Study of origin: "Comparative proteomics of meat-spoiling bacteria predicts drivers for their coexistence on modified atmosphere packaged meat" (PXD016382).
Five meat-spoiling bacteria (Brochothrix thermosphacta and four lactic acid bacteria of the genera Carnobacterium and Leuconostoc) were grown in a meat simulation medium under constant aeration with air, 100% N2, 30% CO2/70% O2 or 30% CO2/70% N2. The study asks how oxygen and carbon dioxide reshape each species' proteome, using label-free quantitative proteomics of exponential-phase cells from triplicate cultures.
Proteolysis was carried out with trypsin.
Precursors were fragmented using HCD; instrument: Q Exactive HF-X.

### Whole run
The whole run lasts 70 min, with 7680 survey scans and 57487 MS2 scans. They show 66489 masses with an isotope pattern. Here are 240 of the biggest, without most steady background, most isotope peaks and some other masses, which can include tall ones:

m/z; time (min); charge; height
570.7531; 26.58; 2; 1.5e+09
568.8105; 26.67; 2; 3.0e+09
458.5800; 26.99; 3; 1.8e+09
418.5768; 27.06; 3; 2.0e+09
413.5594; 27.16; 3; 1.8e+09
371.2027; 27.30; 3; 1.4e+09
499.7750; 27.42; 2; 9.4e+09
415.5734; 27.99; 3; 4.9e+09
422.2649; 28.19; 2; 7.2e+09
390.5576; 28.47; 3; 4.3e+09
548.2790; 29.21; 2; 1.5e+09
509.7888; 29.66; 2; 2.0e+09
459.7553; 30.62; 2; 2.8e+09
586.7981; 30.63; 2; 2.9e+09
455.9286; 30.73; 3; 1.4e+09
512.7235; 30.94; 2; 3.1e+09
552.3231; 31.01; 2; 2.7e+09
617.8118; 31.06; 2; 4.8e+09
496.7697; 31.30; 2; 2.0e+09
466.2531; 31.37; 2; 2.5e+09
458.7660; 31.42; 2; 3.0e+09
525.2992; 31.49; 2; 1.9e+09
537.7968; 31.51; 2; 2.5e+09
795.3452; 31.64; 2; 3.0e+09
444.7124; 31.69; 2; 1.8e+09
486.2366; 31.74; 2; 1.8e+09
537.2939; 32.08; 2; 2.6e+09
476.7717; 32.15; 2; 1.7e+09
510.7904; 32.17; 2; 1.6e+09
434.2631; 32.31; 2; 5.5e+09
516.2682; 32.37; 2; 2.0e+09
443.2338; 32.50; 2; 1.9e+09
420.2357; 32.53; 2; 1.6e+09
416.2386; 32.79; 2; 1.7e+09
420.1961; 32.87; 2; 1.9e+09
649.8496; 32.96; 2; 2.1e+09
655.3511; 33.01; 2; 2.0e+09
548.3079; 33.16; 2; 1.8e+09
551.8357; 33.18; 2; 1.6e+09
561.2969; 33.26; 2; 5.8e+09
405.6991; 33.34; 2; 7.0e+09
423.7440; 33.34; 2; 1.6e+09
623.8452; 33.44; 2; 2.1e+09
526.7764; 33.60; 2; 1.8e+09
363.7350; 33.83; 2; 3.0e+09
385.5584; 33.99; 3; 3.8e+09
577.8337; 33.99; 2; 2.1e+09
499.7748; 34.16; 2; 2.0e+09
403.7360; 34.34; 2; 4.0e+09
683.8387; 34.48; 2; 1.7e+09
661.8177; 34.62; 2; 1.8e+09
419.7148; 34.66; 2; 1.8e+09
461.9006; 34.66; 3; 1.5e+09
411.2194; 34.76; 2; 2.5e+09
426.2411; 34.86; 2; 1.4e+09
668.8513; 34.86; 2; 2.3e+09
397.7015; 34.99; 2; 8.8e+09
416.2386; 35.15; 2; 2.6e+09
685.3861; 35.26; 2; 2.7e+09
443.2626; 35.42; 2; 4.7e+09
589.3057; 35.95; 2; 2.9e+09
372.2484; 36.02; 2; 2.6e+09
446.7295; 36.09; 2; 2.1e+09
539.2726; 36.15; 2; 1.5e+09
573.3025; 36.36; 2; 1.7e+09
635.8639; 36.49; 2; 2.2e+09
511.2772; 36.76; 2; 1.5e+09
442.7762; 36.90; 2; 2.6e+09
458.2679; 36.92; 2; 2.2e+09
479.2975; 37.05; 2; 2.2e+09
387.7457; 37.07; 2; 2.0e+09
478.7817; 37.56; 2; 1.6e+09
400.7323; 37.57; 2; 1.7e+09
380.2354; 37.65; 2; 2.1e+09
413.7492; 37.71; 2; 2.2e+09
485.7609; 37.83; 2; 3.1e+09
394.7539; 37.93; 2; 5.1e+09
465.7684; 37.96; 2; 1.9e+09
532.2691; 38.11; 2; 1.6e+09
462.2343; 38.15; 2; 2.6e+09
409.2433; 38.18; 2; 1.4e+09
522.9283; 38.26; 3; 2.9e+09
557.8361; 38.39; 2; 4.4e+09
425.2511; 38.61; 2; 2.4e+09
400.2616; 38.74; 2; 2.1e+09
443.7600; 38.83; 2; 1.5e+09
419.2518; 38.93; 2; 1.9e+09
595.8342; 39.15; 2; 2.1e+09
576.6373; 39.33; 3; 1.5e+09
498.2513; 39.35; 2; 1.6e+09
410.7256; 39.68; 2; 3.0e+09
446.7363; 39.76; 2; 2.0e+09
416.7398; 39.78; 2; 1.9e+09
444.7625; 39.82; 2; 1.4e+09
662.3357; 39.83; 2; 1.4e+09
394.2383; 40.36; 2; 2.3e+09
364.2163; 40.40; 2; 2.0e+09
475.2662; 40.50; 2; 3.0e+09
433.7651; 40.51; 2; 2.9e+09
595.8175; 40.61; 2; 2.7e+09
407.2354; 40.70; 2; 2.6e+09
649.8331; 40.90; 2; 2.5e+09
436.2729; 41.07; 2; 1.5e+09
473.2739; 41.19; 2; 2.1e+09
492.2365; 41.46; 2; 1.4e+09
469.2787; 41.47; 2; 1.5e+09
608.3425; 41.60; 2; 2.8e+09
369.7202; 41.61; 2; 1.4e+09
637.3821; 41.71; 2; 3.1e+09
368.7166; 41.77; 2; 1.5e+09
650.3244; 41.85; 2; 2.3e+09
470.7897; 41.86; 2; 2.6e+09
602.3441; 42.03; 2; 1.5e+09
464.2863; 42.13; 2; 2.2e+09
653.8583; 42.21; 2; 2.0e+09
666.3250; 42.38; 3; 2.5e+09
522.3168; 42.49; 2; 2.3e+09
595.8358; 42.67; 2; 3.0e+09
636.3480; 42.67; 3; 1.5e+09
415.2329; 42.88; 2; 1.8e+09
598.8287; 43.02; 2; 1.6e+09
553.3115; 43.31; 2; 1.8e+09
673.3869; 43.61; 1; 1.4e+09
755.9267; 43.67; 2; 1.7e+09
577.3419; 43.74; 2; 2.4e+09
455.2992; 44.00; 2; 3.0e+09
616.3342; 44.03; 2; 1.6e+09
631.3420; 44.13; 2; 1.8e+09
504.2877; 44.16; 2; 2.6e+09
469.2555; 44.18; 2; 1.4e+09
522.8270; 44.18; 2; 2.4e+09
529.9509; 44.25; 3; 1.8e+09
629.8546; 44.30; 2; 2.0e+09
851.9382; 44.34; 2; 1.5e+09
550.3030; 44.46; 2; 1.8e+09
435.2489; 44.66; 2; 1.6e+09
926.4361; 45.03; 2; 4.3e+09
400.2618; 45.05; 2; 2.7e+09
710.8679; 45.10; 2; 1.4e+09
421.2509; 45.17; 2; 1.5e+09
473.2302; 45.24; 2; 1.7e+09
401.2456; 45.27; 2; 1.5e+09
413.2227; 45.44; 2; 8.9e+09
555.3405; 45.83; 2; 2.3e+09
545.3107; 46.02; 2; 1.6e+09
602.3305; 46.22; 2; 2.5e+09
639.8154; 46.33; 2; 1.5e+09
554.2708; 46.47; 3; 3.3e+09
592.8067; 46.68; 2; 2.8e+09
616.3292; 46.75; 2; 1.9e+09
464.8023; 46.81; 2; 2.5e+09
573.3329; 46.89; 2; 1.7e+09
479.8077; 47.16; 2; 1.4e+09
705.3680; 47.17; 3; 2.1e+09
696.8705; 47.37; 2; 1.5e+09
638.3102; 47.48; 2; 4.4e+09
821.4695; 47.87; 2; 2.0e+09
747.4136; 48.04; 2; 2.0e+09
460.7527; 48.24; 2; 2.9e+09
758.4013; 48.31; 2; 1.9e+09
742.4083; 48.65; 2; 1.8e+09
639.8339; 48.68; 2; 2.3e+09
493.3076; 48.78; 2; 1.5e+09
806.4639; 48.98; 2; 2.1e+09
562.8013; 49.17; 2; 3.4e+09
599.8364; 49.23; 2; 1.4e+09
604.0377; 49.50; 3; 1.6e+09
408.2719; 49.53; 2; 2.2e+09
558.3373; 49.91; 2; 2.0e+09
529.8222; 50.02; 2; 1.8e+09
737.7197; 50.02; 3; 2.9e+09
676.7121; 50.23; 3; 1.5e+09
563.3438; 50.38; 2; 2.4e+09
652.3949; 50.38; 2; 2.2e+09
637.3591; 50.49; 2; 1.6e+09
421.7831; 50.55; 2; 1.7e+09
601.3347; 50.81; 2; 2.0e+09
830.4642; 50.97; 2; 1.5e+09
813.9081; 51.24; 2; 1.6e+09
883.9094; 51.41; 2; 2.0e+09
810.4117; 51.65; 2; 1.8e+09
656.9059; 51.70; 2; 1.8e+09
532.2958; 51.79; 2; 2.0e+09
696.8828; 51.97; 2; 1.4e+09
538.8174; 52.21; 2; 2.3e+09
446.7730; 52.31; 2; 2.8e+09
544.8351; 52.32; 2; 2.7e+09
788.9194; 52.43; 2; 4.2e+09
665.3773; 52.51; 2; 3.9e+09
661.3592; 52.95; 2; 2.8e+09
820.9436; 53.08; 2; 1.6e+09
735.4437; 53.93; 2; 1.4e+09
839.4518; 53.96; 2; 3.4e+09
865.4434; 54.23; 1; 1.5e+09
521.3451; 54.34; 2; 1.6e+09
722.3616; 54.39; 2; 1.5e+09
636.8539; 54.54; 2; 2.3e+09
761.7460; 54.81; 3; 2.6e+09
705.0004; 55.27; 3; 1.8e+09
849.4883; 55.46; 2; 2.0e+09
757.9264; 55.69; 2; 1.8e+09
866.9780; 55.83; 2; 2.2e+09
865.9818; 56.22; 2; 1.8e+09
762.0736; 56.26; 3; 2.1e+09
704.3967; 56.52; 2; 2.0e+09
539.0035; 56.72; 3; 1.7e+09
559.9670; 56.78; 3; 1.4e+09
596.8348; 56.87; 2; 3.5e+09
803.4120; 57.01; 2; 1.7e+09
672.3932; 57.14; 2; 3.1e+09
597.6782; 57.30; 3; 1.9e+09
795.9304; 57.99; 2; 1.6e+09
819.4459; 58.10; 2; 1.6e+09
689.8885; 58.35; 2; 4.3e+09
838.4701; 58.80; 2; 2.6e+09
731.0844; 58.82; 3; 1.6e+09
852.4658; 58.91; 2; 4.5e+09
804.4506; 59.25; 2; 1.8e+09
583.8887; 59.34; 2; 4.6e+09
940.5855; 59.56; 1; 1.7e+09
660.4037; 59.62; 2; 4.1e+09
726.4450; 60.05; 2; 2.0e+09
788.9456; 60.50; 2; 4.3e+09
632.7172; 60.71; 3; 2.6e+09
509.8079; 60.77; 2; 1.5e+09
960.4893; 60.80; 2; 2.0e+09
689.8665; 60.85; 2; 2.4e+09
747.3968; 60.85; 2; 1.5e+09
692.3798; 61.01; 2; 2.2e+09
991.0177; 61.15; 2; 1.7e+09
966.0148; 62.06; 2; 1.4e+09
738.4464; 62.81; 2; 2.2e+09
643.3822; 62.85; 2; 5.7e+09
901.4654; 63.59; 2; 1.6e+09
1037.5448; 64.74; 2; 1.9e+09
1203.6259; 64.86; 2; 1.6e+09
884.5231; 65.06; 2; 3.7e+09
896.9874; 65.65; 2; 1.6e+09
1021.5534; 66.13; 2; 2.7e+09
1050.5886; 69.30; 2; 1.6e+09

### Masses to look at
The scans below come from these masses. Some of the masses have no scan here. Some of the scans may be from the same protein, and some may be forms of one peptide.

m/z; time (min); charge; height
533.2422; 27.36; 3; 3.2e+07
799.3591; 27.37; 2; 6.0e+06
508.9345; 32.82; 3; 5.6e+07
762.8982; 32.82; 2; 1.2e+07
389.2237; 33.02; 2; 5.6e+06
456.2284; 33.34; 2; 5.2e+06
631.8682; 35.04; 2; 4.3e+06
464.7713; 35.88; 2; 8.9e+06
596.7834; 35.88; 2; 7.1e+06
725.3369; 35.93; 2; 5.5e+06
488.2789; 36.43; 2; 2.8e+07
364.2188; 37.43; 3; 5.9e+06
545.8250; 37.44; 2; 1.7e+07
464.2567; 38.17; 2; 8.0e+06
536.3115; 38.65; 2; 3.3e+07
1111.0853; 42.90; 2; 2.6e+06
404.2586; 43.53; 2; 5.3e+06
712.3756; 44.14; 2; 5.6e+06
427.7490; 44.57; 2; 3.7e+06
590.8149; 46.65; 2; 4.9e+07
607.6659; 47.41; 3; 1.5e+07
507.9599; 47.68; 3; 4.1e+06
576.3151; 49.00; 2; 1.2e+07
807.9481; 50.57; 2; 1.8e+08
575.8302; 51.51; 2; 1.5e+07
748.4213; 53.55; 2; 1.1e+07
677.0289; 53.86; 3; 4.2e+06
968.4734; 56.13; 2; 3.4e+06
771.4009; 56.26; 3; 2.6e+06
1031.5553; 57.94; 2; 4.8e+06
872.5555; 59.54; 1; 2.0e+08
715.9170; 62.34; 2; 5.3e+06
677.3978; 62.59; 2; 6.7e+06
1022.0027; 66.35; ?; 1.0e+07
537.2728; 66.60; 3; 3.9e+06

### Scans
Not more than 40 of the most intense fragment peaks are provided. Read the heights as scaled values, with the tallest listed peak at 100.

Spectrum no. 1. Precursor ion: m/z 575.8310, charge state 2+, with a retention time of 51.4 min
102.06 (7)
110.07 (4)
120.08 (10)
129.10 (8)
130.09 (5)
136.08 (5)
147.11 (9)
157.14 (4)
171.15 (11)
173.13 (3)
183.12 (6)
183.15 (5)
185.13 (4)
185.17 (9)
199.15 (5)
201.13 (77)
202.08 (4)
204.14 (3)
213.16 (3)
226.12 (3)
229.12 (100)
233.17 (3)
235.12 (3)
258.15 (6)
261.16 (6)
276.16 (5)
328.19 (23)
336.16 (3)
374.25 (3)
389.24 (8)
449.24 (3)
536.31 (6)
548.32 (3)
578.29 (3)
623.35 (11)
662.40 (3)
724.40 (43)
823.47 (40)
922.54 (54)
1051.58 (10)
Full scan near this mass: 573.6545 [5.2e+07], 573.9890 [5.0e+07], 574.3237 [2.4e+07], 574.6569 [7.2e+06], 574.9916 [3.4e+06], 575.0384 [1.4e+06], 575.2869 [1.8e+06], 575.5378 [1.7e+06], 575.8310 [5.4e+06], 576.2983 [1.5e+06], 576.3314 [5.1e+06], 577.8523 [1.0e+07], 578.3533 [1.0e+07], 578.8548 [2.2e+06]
Best candidate: VEVVTSFLEK
Conf.: 99%
Marked peaks: immonium E 102.06, immonium F 120.08, y1-18 129.10, y1-17 130.09, y1 147.11, internal-VV-28 171.15, internal-VV 199.15, a2 201.13, b2 229.12, y2-18 258.15, y2 276.16, b3 328.19, internal-TSF 336.16, y3 389.24, internal-TSFL 449.24, y4 536.31, y5 623.35, y6 724.40, y7 823.47, y8 922.54, y9 1051.58

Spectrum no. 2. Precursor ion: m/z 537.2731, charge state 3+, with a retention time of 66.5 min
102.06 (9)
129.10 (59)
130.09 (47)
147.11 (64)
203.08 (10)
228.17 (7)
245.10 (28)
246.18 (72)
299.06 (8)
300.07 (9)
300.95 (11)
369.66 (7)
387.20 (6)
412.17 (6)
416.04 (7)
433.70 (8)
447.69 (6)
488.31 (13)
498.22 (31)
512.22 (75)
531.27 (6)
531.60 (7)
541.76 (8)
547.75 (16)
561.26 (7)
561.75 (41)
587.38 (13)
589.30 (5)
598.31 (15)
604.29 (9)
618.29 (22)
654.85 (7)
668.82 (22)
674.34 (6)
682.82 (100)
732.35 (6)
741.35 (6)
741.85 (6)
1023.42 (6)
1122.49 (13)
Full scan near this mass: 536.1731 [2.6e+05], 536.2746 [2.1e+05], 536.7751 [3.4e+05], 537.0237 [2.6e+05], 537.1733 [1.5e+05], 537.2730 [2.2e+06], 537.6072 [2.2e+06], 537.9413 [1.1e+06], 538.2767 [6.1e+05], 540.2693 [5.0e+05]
Best candidate: unknown

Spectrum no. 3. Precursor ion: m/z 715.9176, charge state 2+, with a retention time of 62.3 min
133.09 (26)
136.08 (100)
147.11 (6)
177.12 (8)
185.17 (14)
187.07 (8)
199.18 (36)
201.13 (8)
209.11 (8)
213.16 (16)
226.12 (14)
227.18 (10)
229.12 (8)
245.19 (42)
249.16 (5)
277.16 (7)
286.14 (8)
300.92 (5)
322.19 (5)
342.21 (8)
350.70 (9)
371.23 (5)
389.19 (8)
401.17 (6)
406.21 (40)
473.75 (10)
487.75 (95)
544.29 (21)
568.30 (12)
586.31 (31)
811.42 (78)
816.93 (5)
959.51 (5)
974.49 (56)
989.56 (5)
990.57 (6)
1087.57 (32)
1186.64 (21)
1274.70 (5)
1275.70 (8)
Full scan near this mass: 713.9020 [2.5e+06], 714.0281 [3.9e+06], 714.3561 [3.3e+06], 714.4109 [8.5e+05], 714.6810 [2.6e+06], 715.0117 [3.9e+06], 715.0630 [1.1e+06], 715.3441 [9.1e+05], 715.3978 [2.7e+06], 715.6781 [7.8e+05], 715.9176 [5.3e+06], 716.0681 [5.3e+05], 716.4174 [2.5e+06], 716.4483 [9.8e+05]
Best candidate: HAITYPQYLVLL
Conf.: 99%
Marked peaks: immonium Y 136.08, internal-LV-28 185.17, b2 209.11, internal-LV 213.16, internal-PQ 226.12, y2-18 227.18, y2 245.19, internal-YL-28 249.16, internal-YL 277.16, b3 322.19, internal-YPQ 389.19, b7^2+ 406.21, b8^2+ 487.75, b9^2+ 544.29, b5-18 568.30, b5 586.31, b7 811.42, b8 974.49, b9 1087.57, b10 1186.64

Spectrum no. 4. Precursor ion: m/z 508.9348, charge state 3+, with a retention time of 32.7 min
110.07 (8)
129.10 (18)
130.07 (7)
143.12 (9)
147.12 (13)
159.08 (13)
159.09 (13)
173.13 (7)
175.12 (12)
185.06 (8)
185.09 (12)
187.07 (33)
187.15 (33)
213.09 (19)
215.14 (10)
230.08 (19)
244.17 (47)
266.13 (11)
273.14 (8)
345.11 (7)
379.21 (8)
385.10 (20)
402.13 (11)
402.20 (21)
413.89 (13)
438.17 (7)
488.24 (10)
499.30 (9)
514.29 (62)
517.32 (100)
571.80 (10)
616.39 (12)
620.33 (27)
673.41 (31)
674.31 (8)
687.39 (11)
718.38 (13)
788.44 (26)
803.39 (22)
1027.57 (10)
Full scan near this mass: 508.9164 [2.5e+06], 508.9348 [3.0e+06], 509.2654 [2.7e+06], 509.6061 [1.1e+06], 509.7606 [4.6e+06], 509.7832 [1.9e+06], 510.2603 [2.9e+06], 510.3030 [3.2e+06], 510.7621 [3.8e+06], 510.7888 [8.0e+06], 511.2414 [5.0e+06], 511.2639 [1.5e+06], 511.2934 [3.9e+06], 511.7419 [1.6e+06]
Best candidate: GEVPDPDKTSNPIR
Conf.: 99%
Marked peaks: a2 159.08, y1 175.12, b2 187.07, y11^3+ 413.89, y4 499.30, y9^2+ 514.29, y10^2+ 571.80, y11^2+ 620.33, y6 687.39, y9 1027.57

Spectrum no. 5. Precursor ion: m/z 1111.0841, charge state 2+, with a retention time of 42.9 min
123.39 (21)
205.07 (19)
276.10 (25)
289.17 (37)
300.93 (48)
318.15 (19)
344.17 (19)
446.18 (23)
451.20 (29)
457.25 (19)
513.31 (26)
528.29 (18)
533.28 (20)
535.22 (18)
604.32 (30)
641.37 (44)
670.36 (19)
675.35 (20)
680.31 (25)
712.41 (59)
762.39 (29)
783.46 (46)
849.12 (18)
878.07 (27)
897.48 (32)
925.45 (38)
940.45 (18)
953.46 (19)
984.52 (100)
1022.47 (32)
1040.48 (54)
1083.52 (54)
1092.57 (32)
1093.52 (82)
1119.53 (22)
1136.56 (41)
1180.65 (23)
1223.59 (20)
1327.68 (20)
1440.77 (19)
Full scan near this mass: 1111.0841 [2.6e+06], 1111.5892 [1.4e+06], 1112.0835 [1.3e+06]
Best candidate: unknown

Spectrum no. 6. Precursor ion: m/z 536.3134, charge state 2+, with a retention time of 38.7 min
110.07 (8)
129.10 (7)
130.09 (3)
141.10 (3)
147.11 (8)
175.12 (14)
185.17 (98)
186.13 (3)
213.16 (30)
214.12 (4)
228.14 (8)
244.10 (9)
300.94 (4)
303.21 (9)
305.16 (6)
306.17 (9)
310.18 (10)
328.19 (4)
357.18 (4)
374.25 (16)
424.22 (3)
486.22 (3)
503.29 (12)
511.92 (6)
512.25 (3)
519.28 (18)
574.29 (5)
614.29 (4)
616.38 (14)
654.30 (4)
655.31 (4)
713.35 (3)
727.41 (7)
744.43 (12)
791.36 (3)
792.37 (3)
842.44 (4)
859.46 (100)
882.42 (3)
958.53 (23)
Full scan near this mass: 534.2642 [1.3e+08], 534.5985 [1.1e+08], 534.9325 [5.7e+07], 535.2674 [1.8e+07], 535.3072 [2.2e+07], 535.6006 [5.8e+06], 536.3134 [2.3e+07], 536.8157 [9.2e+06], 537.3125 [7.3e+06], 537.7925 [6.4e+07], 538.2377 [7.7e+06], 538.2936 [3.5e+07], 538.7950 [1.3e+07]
Best candidate: IVDQLEAGVK
Conf.: 99%
Marked peaks: y1-18 129.10, y1-17 130.09, y1 147.11, a2 185.17, b2 213.16, internal-AGV 228.14, internal-DQ 244.10, y3 303.21, b3-18 310.18, b3 328.19, internal-DQL 357.18, y4 374.25, y5 503.29, y6 616.38, y7-17 727.41, y7 744.43, y8-17 842.44, y8 859.46, y9 958.53

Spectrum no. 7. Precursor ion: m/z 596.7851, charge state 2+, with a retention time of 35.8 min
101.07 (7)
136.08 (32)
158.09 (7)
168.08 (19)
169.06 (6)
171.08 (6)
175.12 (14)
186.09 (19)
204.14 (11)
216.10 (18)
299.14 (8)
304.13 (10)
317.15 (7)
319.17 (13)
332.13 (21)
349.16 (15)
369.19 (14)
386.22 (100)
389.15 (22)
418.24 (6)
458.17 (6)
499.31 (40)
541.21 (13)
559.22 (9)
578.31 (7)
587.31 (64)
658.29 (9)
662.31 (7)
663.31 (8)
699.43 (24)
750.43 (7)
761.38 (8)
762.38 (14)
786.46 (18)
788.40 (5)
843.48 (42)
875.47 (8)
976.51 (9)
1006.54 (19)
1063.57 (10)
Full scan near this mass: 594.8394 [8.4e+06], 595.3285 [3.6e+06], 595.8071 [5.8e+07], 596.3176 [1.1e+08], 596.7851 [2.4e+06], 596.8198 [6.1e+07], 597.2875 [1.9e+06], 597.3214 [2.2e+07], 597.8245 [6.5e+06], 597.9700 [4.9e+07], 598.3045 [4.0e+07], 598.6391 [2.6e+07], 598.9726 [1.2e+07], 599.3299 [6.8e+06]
Best candidate: VVNEIC[Carbamidomethyl]GDMR
Conf.: 60%
Alternative assignments: something else (40%)
Marked peaks: y1-17 158.09, y1 175.12

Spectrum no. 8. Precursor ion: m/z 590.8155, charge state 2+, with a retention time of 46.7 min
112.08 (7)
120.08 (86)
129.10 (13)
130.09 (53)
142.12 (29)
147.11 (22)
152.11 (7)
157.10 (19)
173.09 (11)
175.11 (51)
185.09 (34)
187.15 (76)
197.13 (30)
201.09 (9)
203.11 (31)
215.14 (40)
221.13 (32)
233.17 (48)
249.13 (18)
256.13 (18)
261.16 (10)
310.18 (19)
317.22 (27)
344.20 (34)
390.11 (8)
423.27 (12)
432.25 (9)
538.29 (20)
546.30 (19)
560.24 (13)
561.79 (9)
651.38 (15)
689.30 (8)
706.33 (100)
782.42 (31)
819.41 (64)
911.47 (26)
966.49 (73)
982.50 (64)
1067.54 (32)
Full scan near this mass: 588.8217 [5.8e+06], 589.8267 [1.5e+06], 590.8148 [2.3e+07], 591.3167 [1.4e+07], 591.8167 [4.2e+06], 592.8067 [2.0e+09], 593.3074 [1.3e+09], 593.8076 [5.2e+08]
Best candidate: ITFIC[Carbamidomethyl]NDGLK
Conf.: 99%
Marked peaks: immonium F 120.08, y1-18 129.10, y1-17 130.09, y1 147.11, a2 187.15, b2-18 197.13, b2 215.14, internal-TF-28 221.13, internal-FI-28 233.17, internal-TF 249.13, internal-FI 261.16, y3 317.22, b3-18 344.20, internal-C[Carbamidomethyl]ND 390.11, y4 432.25, y5 546.30, y6-17 689.30, y6 706.33, y7 819.41, y8 966.49, y9 1067.54

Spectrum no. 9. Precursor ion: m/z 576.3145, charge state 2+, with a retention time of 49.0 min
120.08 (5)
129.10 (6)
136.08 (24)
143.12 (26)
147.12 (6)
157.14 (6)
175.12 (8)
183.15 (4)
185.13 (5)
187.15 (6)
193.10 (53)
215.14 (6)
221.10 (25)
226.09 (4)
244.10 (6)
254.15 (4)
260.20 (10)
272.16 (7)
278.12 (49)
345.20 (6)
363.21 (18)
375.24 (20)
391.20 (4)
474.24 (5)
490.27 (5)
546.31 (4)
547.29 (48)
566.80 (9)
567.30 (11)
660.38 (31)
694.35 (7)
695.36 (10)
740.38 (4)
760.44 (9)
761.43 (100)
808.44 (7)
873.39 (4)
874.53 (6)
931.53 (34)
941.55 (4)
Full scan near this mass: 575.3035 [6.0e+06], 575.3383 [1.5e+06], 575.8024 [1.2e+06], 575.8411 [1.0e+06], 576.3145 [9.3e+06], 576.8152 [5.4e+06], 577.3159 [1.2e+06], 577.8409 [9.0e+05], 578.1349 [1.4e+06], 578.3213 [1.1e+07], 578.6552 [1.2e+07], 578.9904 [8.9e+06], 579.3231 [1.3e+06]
Best candidate: no confident match

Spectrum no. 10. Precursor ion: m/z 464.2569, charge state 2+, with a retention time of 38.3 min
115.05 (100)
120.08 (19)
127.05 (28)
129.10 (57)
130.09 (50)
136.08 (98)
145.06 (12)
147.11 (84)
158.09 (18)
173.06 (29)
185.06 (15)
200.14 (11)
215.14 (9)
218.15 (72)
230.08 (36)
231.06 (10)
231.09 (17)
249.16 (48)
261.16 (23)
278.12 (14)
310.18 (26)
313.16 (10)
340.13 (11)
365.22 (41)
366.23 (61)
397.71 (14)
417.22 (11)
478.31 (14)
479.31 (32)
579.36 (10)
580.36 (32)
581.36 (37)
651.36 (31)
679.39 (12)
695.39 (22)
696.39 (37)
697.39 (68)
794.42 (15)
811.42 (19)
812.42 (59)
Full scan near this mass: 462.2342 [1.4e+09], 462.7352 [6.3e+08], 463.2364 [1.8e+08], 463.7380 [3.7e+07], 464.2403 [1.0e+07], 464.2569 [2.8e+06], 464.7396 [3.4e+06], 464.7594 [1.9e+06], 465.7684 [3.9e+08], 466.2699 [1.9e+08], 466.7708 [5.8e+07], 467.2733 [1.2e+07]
Best candidate: YLYNINK
Conf.: 95%
Marked peaks: y1-17 130.09, immonium Y 136.08, y1 147.11, a2 249.16, y2 261.16, y5 651.36

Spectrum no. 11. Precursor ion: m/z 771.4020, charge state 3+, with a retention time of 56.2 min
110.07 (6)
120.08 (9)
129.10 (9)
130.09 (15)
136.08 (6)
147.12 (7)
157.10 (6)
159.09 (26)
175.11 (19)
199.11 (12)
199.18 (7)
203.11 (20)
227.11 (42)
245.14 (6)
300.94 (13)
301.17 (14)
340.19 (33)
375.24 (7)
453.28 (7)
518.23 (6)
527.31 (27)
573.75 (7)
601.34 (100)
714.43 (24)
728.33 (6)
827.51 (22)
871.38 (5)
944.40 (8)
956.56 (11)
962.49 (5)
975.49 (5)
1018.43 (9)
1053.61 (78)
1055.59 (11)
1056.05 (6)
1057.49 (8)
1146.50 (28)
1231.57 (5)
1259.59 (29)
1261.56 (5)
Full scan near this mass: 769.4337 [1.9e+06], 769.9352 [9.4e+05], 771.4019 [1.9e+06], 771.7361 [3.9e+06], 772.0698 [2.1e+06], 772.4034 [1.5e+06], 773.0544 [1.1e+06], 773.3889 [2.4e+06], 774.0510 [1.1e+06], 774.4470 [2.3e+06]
Best candidate: TTWEAYHEQIPELLPESLR
Conf.: 99%
Marked peaks: immonium H 110.07, immonium Y 136.08, immonium W 159.09, a2 175.11, internal-PE-28 199.11, b2 203.11, internal-PE 227.11, y5^2+ 301.17, internal-IPE 340.19, y3 375.24, internal-IPEL 453.28, b4 518.23, y9^2+ 527.31, b9^2+ 573.75, y5 601.34, y6 714.43, y7 827.51, b7-18 871.38, y8 956.56, b8 1018.43, y9 1053.61, b9 1146.50, b10 1259.59

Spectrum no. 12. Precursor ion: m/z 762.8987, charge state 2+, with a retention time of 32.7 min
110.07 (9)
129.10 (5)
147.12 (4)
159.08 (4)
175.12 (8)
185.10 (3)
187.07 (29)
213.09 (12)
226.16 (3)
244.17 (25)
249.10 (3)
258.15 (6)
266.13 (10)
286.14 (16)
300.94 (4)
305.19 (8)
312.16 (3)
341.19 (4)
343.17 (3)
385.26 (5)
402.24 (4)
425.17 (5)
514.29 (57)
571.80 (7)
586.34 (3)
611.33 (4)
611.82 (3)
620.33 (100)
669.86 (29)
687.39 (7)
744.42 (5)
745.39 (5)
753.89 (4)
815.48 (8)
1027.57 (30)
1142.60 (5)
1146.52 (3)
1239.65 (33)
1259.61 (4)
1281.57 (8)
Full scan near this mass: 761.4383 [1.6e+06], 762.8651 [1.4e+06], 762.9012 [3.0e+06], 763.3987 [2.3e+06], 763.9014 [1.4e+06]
The same neutral mass as scan 4, at another charge and at about the same time. Shared peaks include that scan's b2, y1, y6, y9, y9^2+, y10^2+ and y11^2+.
Best candidate: GEVPDPDKTSNPIR
Conf.: 99%
Marked peaks: a2 159.08, y1 175.12, internal-PD-28 185.10, b2 187.07, internal-PD 213.09, a3 258.15, b3 286.14, internal-VPD 312.16, internal-PDK 341.19, y3 385.26, internal-PDPD 425.17, y9^2+ 514.29, y10^2+ 571.80, y5 586.34, y11-18^2+ 611.33, y11-17^2+ 611.82, y11^2+ 620.33, y12^2+ 669.86, y6 687.39, parent-18^2+ 753.89, y7 815.48, y9 1027.57, y10 1142.60, y11 1239.65

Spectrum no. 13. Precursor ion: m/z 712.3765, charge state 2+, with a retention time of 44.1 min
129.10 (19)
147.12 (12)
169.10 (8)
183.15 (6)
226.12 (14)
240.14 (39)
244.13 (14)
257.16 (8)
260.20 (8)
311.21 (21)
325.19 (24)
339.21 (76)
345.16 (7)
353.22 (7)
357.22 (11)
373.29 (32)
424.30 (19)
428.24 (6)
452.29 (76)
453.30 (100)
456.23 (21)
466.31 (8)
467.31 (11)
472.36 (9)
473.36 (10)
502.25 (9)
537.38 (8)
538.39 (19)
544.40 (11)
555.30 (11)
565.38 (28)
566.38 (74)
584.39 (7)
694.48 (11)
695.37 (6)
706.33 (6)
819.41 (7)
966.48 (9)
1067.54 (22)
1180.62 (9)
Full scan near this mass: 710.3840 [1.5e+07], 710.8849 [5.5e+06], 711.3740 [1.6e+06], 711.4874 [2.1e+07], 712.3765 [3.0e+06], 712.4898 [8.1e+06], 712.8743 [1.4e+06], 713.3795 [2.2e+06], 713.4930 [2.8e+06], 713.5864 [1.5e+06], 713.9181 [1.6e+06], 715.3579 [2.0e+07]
Against scan 8, the neutral mass is about 243.12 Da heavier. The peaks in common include scan 8's y1, y6, y7, y8 and y9.
Best candidate: DKITFIC[Carbamidomethyl]NDGLK
Conf.: 99%
Marked peaks: y1-18 129.10, y1 147.12, b2-18 226.12, b2 244.13, y2 260.20, b3-18 339.21, b3 357.22, y6 706.33, y7 819.41, y8 966.48, y9 1067.54, y10 1180.62

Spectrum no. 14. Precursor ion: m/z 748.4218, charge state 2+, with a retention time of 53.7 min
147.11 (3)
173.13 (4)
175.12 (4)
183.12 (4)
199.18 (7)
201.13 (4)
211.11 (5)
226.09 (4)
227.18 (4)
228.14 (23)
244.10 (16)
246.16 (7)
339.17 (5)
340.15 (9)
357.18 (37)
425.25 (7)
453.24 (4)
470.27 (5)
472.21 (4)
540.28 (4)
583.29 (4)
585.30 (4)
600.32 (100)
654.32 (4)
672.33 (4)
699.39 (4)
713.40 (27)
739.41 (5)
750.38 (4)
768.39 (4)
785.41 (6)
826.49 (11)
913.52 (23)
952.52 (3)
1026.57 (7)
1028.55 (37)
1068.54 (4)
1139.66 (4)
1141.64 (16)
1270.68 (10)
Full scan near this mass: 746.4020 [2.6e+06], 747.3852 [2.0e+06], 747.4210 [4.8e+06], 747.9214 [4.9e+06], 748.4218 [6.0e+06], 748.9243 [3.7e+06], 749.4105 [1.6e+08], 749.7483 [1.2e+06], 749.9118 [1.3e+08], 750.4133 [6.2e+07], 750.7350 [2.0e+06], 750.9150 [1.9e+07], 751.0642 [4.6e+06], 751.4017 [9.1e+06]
Best candidate: ENLIDLVHNSTLK
Conf.: 99%
Marked peaks: y1 147.11, b2-18 226.09, b2 244.10, b3-18 339.17, b3-17 340.15, b3 357.18, b4-17 453.24, b4 470.27, b5 585.30, y6 699.39, parent-18^2+ 739.41, y9 1026.57, y10 1139.66
Apparently also in the isolation window: LNELDSLIPQEAR/2 at m/z 749.41, with y1 175.12, b2 228.14, y2 246.16, y5 600.32, b6 672.33, y6 713.40, b7 785.41, y7 826.49, y8 913.52, y9 1028.55, y10 1141.64, y11 1270.68

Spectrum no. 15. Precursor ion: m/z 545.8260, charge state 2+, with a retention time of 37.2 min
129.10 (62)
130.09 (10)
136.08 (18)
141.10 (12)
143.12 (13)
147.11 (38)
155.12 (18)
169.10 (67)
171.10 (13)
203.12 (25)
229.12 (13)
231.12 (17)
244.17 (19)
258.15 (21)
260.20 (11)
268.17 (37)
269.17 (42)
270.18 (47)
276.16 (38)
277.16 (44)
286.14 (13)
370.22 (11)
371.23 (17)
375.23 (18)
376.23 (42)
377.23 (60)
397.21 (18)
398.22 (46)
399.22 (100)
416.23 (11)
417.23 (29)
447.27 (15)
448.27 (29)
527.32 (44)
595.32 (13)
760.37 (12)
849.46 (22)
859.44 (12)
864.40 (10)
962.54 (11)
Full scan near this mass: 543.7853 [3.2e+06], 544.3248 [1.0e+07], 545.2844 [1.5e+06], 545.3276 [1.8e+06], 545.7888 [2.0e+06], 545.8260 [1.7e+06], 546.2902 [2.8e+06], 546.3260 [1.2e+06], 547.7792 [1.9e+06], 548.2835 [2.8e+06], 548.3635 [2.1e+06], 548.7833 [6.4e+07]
Best candidate: KLAELQNFK
Conf.: 90%
Marked peaks: y1-17 130.09, y1 147.11, b5-18^2+ 269.17, y7-18^2+ 416.23, y7 849.46, y8 962.54

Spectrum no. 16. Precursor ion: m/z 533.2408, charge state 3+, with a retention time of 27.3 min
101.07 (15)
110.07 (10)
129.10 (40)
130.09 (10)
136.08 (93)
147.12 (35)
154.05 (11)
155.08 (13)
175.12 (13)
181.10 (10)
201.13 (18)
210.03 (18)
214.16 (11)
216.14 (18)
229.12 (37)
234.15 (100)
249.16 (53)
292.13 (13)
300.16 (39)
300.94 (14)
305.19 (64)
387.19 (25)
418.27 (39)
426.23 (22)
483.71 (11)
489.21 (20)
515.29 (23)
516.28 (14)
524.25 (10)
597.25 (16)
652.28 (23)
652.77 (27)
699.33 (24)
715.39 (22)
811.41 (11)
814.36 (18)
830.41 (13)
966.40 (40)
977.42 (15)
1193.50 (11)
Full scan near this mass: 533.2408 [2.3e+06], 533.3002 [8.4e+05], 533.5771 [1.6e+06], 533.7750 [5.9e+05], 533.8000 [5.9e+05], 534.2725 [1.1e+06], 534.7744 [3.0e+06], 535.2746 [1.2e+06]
Best candidate: IYQSEYDSADHNR
Conf.: 99%
Marked peaks: immonium Q 101.07, immonium H 110.07, immonium Y 136.08, y1 175.12, a2 249.16, y3 426.23, y8^2+ 489.21, y10^2+ 597.25, y11-18^2+ 652.28, y11-17^2+ 652.77, y6 699.33, y7 814.36, y8 977.42, y10 1193.50

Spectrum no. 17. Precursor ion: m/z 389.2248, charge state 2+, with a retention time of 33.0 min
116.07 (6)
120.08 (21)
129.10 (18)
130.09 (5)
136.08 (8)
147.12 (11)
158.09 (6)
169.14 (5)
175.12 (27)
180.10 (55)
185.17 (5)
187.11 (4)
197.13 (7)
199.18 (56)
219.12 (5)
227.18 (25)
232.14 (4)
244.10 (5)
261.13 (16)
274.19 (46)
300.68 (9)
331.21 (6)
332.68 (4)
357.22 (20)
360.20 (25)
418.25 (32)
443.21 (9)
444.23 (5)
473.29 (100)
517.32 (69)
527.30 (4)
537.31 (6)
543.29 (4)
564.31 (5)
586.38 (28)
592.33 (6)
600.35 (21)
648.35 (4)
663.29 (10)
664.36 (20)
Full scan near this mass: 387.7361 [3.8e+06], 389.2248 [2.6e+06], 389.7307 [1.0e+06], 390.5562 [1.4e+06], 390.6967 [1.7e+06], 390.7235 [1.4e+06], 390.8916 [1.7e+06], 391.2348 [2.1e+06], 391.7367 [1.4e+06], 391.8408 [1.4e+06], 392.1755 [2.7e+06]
Best candidate: IM[Oxidation]VSVGR
Conf.: 99%
Marked peaks: y1-17 158.09, y1 175.12, b2-64 197.13, y2 232.14, b2 261.13, y6-64^2+ 300.68, y3 331.21, y6^2+ 332.68, parent-64^2+ 357.22, b3 360.20, y4 418.25, y5 517.32, y6-64 600.35, y6 664.36

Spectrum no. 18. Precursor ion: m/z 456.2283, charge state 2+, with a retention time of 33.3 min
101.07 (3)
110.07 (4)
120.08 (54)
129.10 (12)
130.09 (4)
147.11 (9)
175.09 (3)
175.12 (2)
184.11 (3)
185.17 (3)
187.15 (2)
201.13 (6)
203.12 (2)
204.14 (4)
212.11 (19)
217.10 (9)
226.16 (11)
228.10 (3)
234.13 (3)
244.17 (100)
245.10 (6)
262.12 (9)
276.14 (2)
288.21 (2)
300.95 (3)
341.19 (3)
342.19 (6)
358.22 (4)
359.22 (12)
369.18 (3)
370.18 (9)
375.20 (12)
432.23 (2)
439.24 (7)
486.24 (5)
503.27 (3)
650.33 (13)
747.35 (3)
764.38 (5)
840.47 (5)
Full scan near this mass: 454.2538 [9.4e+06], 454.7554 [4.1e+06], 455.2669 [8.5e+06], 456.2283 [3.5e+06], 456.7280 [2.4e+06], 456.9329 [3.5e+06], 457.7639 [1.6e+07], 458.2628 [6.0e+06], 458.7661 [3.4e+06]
Best candidate: FNFQGNGK
Conf.: 99%
Marked peaks: immonium Q 101.07, immonium F 120.08, y1-18 129.10, y1-17 130.09, y1 147.11, y2 204.14, a2 234.13, b2-17 245.10, b2 262.12, y4 375.20, y5-17 486.24, y5 503.27, y6 650.33, y7-17 747.35, y7 764.38

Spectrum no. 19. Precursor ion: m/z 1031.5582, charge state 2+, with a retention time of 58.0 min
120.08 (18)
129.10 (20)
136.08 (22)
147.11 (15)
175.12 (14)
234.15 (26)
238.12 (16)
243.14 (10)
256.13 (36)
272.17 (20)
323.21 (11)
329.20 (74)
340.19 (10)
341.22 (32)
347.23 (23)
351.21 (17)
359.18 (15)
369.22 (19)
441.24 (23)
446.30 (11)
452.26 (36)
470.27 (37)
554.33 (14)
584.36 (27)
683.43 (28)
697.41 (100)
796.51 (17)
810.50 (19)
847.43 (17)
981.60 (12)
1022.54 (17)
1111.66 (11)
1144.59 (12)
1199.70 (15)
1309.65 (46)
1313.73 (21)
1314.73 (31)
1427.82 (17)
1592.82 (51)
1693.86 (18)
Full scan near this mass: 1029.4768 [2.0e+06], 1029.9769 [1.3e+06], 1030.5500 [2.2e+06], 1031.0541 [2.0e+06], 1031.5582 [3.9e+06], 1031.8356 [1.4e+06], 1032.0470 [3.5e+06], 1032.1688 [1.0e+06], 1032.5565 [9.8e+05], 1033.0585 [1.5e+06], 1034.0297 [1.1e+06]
Best candidate: VSADNFIDSSTLLPASIPGR at M+2
Conf.: 85%
Alternative assignments: something else (15%)
Marked peaks: immonium F 120.08, y1 175.12, internal-PAS-18 238.12, internal-PAS 256.13, y3 329.20, internal-LPAS 369.22, y7 697.41, y8 810.50, y11 1111.66, y13 1313.73, y13 isotope 1314.73

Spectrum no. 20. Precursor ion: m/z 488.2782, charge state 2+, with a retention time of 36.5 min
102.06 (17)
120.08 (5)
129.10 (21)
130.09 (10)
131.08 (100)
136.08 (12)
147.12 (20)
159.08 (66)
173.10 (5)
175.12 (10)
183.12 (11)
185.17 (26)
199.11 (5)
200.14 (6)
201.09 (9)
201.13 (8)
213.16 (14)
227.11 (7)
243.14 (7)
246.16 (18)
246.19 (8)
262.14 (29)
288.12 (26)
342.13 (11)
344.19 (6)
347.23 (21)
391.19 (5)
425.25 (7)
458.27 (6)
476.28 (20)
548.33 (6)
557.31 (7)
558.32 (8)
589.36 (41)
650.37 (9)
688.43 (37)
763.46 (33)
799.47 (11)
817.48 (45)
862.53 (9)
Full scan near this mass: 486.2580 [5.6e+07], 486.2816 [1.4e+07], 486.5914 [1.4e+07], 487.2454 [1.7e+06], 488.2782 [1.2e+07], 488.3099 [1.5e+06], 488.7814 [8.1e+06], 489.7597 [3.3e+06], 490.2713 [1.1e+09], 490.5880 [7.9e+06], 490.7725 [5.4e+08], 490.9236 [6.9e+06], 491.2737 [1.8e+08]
Best candidate: SAEVLETVK
Conf.: 99%
Marked peaks: immonium E 102.06, y1-18 129.10, y1-17 130.09, a2 131.08, y1 147.12, b2 159.08, internal-AE-28 173.10, internal-TV-18 183.12, internal-VL-28 185.17, internal-AE 201.09, internal-TV 201.13, internal-VL 213.16, internal-LE 243.14, y2 246.19, b3 288.12, internal-LET 344.19, y3 347.23, y4-18 458.27, y4 476.28, y5 589.36, y6 688.43, y7-18 799.47, y7 817.48

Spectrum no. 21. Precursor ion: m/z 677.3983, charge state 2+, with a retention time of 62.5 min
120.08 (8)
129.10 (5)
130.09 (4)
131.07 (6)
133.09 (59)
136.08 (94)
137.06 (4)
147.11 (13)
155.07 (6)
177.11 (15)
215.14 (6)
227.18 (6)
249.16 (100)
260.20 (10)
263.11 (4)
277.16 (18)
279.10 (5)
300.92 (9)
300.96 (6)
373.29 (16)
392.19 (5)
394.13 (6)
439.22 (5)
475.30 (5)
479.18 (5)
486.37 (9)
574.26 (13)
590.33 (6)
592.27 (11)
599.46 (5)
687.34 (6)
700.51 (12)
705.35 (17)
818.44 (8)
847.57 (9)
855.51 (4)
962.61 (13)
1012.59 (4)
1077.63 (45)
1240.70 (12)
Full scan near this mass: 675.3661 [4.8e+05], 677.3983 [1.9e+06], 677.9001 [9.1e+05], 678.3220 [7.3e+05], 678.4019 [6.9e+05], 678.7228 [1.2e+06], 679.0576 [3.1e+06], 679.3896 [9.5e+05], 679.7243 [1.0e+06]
Best candidate: LYDDFTLIIIK
Conf.: 99%
Marked peaks: immonium F 120.08, y1-18 129.10, y1-17 130.09, immonium Y 136.08, y1 147.11, internal-TL 215.14, internal-LI 227.18, a2 249.16, y2 260.20, b2 277.16, internal-YD 279.10, y3 373.29, b3 392.19, internal-YDD 394.13, internal-FTLI 475.30, internal-DDFT 479.18, y4 486.37, y5 599.46, y6 700.51, y7 847.57, y8 962.61, y9 1077.63, y10 1240.70

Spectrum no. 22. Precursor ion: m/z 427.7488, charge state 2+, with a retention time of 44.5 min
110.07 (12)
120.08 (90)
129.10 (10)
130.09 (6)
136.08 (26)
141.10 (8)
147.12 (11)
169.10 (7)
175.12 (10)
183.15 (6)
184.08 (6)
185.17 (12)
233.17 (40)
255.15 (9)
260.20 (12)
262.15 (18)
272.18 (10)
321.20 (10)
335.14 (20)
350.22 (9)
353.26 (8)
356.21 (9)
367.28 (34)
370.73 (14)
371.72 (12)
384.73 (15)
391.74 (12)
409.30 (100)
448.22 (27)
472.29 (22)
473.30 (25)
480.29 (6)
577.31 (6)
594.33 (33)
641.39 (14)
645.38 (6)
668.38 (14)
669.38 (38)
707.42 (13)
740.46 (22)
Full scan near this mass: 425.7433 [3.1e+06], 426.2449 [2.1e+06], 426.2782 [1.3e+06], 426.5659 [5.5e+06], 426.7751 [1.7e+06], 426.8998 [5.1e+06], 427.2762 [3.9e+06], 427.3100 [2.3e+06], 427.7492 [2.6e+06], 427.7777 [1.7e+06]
Best candidate: FLNGYIK
Conf.: 99%
Marked peaks: immonium F 120.08, y1-18 129.10, y1-17 130.09, immonium Y 136.08, y1 147.12, a2 233.17, y2 260.20, internal-NGY 335.14, internal-LNGY 448.22, y4 480.29, y5-17 577.31, y5 594.33, y6 707.42

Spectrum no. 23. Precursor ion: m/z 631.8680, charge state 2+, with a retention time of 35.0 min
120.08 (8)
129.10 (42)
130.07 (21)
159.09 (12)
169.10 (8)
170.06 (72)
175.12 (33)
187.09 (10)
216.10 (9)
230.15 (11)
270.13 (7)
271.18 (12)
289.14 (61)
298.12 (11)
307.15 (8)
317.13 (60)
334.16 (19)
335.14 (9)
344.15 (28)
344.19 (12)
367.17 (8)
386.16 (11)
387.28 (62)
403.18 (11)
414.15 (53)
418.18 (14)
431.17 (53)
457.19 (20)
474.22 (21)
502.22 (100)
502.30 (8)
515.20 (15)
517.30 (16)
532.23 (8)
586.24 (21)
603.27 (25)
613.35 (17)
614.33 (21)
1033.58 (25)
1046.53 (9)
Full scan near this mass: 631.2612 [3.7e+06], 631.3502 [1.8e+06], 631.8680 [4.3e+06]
Best candidate: TKPAYAAISVGGK
Conf.: 60%
Alternative assignments: something else (40%)
Marked peaks: b2 230.15, y11^2+ 517.30, b6-18 614.33, y11 1033.58

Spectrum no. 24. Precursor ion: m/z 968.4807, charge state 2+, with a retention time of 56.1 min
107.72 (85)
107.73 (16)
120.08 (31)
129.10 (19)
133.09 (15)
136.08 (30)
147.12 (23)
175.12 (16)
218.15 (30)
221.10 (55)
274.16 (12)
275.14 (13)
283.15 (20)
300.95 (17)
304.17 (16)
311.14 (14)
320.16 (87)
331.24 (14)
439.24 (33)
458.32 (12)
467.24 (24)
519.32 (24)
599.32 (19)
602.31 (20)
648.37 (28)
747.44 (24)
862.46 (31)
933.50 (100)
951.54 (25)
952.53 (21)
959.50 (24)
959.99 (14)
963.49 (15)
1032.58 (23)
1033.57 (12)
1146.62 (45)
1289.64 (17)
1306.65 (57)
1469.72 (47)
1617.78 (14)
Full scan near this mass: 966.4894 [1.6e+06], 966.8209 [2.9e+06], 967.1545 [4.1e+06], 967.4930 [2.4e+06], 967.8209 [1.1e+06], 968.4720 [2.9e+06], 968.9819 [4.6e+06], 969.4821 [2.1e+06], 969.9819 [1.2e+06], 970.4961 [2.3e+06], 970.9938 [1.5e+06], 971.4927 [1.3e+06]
Best candidate: YGVFYC[Carbamidomethyl]NVADVESTIAK
Conf.: 99%
Marked peaks: immonium F 120.08, y1-18 129.10, immonium Y 136.08, y1 147.12, y2 218.15, b2 221.10, internal-FY-28 283.15, internal-GVF 304.17, internal-FY 311.14, b3 320.16, y3 331.24, a4 439.24, b4 467.24, y5 519.32, y6 648.37, y7 747.44, y8 862.46, y9 933.50, y10 1032.58, y11 1146.62, y12 1306.65, y13 1469.72

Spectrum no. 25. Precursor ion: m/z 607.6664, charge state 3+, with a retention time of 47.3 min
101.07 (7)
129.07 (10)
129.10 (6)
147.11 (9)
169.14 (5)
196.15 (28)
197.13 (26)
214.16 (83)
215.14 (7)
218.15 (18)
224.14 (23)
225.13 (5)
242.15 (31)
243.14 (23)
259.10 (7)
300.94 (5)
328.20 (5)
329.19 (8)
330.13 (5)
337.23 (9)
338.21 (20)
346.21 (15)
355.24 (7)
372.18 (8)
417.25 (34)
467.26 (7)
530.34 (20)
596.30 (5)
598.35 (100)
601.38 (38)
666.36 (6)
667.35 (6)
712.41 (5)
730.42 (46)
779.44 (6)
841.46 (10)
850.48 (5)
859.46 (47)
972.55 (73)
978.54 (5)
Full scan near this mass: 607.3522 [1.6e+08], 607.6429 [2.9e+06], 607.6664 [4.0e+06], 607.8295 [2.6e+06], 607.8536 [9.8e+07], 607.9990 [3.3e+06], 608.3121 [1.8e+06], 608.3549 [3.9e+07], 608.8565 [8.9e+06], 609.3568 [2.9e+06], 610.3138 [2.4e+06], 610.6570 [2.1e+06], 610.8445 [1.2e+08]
Best candidate: EAISQGVSPEEIVGIHR
Conf.: 60%
Alternative assignments: something else (40%)
Marked peaks: b7-18 667.35

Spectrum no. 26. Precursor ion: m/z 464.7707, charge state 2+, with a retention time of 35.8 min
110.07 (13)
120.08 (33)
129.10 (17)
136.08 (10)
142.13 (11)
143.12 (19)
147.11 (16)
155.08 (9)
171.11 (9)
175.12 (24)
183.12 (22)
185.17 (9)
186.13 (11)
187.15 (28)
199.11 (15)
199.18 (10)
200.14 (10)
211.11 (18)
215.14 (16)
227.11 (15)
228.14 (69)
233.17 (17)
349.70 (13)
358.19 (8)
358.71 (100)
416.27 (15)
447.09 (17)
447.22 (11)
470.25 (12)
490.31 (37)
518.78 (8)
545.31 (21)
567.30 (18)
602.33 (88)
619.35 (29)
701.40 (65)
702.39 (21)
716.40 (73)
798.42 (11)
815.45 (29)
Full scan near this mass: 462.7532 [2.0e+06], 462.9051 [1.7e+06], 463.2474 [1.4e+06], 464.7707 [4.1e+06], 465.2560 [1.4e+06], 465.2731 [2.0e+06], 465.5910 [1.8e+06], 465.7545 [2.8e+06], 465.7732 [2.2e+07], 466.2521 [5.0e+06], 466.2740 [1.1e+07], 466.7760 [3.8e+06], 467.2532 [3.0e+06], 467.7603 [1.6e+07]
Best candidate: LNVGEQIR
Conf.: 99%
Marked peaks: y1 175.12, a2 200.14, b2-17 211.11, b2 228.14, y3 416.27, y4 545.31, y5 602.33, y6 701.40, y7-17 798.42, y7 815.45

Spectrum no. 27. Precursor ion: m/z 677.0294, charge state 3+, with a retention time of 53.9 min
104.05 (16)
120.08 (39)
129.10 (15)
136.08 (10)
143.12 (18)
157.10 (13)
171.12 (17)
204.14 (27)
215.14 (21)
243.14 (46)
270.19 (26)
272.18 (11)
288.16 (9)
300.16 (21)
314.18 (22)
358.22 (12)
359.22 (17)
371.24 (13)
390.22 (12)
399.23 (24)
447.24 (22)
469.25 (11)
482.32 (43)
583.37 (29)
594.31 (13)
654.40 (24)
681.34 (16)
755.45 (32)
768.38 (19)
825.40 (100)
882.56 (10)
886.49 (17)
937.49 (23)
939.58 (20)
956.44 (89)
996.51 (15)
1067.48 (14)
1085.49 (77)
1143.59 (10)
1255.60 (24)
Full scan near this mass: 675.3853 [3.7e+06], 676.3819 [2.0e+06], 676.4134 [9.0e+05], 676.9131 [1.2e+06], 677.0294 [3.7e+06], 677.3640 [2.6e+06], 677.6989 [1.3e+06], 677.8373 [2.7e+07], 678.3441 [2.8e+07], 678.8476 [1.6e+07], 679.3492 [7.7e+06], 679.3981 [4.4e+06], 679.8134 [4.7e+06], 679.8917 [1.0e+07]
Best candidate: EKGEQPDVLFMTATPIPR
Conf.: 90%
Marked peaks: immonium M 104.05, immonium F 120.08, y2 272.18, y4 482.32, y5 583.37, y6 654.40, y7 755.45, y8 886.49, b9 996.51, b10 1143.59
Apparently also in the isolation window: VGIEMGSSFGWGK/2 at m/z 677.84, with b2 157.10, y2 204.14, b3 270.19, y3 390.22, b4 399.23, y4 447.24, y5 594.31, y6 681.34, y7 768.38, y8 825.40, y9 956.44, y10 1085.49, y12 1255.60

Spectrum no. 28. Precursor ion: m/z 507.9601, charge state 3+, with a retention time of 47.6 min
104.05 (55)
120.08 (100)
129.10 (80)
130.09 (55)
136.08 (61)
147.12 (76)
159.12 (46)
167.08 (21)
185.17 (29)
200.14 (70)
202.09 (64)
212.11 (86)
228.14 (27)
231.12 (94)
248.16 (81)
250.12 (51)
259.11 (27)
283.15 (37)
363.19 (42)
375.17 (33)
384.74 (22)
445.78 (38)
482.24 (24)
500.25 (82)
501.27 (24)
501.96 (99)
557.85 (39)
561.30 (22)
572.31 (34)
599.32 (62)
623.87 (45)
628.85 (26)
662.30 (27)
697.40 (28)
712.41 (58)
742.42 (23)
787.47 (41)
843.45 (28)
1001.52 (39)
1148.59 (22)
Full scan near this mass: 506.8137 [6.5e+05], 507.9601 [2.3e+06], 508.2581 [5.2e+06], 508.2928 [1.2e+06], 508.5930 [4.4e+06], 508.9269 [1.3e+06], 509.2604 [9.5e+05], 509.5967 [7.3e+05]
Best candidate: QFDQLYRPILTK
Conf.: 90%
Marked peaks: immonium F 120.08, y1-18 129.10, y1-17 130.09, immonium Y 136.08, y1 147.12, y2 248.16, b2-17 259.11, y7^2+ 445.78, parent-18^3+ 501.96, y9-17^2+ 557.85, b9-18^2+ 572.31, y10^2+ 623.87, b10-18^2+ 628.85, y11^2+ 697.40

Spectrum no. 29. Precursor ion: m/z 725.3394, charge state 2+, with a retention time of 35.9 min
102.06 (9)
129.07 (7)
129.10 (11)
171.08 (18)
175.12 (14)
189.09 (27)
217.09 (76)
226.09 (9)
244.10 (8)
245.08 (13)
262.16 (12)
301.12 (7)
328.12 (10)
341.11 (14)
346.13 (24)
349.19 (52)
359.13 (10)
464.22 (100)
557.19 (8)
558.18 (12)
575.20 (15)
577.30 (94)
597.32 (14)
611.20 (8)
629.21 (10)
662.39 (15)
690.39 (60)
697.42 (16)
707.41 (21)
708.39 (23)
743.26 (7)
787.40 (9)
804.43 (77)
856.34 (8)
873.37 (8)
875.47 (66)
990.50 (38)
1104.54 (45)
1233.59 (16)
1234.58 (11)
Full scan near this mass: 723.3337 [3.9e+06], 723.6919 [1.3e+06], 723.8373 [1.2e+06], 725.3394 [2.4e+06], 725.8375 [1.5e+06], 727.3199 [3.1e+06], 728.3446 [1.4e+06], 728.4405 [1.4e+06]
Best candidate: TDENDANLIDSSR
Conf.: 99%
Marked peaks: immonium E 102.06, y1 175.12, a2 189.09, b2 217.09, internal-EN-18 226.09, internal-EN 244.10, internal-DE 245.08, y2 262.16, internal-NDA 301.12, b3-18 328.12, internal-DEN-18 341.11, b3 346.13, y3 349.19, internal-DEN 359.13, y4 464.22, b5-18 557.19, b5-17 558.18, b5 575.20, y5 577.30, b6-17 629.21, y6 690.39, b7-17 743.26, y7-17 787.40, y7 804.43, b8-17 856.34, b8 873.37, y8 875.47, y9 990.50, y10 1104.54, y11 1233.59

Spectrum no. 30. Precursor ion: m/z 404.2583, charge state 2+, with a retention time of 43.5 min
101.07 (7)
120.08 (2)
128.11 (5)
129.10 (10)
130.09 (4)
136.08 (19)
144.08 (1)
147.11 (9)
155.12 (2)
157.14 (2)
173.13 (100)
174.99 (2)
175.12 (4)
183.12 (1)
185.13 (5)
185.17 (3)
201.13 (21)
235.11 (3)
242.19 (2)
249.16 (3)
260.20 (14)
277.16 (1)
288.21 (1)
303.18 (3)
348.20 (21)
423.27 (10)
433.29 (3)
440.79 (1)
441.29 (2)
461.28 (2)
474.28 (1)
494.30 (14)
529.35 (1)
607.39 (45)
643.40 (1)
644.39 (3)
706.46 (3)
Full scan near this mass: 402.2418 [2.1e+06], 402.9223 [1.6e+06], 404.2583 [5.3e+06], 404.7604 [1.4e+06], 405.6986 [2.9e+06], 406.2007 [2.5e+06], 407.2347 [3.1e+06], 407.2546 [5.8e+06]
Best candidate: TVIAYLK
Conf.: 99%
Marked peaks: y1-18 129.10, y1-17 130.09, immonium Y 136.08, y1 147.11, internal-IA-28 157.14, a2 173.13, b2-18 183.12, internal-IA 185.13, b2 201.13, internal-AY 235.11, y2-18 242.19, internal-YL-28 249.16, y2 260.20, internal-YL 277.16, internal-IAY 348.20, y3 423.27, internal-IAYL 461.28, y4 494.30, y5 607.39, y6 706.46

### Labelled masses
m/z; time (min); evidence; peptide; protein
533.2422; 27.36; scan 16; IYQSEYDSADHNR; glsA
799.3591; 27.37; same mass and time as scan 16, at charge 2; IYQSEYDSADHNR; glsA
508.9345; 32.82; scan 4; GEVPDPDKTSNPIR; Methyltransferase (A0A291KD83)
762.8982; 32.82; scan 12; GEVPDPDKTSNPIR; Methyltransferase (A0A291KD83)
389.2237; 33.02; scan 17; IM[Oxidation]VSVGR; lpdA
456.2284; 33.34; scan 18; FNFQGNGK; lpdA
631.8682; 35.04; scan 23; TKPAYAAISVGGK (uncertain); MBL fold metallo-hydrolase (A0A1D2LHJ4), if the peptide is right
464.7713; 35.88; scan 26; LNVGEQIR; recG
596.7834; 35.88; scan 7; VVNEIC[Carbamidomethyl]GDMR (uncertain); recG, if the peptide is right
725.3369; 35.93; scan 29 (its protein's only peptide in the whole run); TDENDANLIDSSR; Uncharacterized protein (A0A2X0R4P9) (rests on one peptide)
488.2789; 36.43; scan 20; SAEVLETVK; lpdA
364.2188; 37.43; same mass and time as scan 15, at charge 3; KLAELQNFK; rsbU
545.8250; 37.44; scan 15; KLAELQNFK; rsbU
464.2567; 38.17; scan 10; YLYNINK; rsbU
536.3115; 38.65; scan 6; IVDQLEAGVK; lpdA
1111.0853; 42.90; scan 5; unknown; -
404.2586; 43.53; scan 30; TVIAYLK; MBL fold metallo-hydrolase (A0A1D2LHJ4)
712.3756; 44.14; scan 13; DKITFIC[Carbamidomethyl]NDGLK; Methyltransferase (A0A291KD83)
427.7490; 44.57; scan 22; FLNGYIK; rsbU
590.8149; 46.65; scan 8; ITFIC[Carbamidomethyl]NDGLK; Methyltransferase (A0A291KD83)
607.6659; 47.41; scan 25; EAISQGVSPEEIVGIHR (uncertain); rsbU, if the peptide is right
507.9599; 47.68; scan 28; QFDQLYRPILTK; MarR family transcriptional regulator (A0A1D2KYV2)
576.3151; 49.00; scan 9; unknown; -
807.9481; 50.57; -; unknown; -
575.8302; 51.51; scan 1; VEVVTSFLEK; glsA
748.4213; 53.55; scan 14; ENLIDLVHNSTLK; glsA
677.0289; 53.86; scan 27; EKGEQPDVLFMTATPIPR; recG
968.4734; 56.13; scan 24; YGVFYC[Carbamidomethyl]NVADVESTIAK; ylbG
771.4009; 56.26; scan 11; TTWEAYHEQIPELLPESLR; recG
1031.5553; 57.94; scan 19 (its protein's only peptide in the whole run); VSADNFIDSSTLLPASIPGR at M+2; Uncharacterized protein (A0A2X0R4P9) (rests on one peptide)
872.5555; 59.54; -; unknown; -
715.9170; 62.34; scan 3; HAITYPQYLVLL; MarR family transcriptional regulator (A0A1D2KYV2)
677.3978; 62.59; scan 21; LYDDFTLIIIK; rsbU
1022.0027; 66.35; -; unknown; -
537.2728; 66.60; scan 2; unknown; -

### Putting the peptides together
- Scans 1, 14 and 16: 3 peptides of Glutaminase (glsA, A0A1D2KID4). These scans cover residues 3-15, 130-139 and 151-163 of its 307 residues.
- Scans 3 and 28: 2 peptides of MarR family transcriptional regulator (BTBSAS_110052, A0A1D2KYV2). These scans cover residues 17-40 of its 144 residues.
- Scans 4, 8, 12 and 13: 3 peptides of Methyltransferase (CNY62_01220, A0A291KD83). These scans cover residues 110-121 and 171-184 of its 216 residues.
- Scans 6, 17, 18 and 20: 4 peptides of Dihydrolipoyl dehydrogenase (lpdA, A0A1D2L484). These scans cover residues 56-64, 96-105, 281-287 and 393-400 of its 480 residues.
- Scans 10, 15, 21 and 22: 4 peptides of Serine phosphatase controls the activity of the piezosome (Stressosome) (rsbU, A0A2X0QPA6). These scans cover residues 15-21, 27-33 and 314-333 of its 336 residues. Scan 25 may belong here too.
- Scans 11, 26 and 27: 3 peptides of ATP-dependent DNA helicase RecG (recG, A0A2X0SE01). These scans cover residues 107-114, 167-185 and 405-422 of its 686 residues. Scan 7 may belong here too.
- Scans 19 and 29: 2 peptides of Uncharacterized protein (BTBSAS_40113, A0A2X0R4P9). These scans cover residues 127-159 of its 262 residues.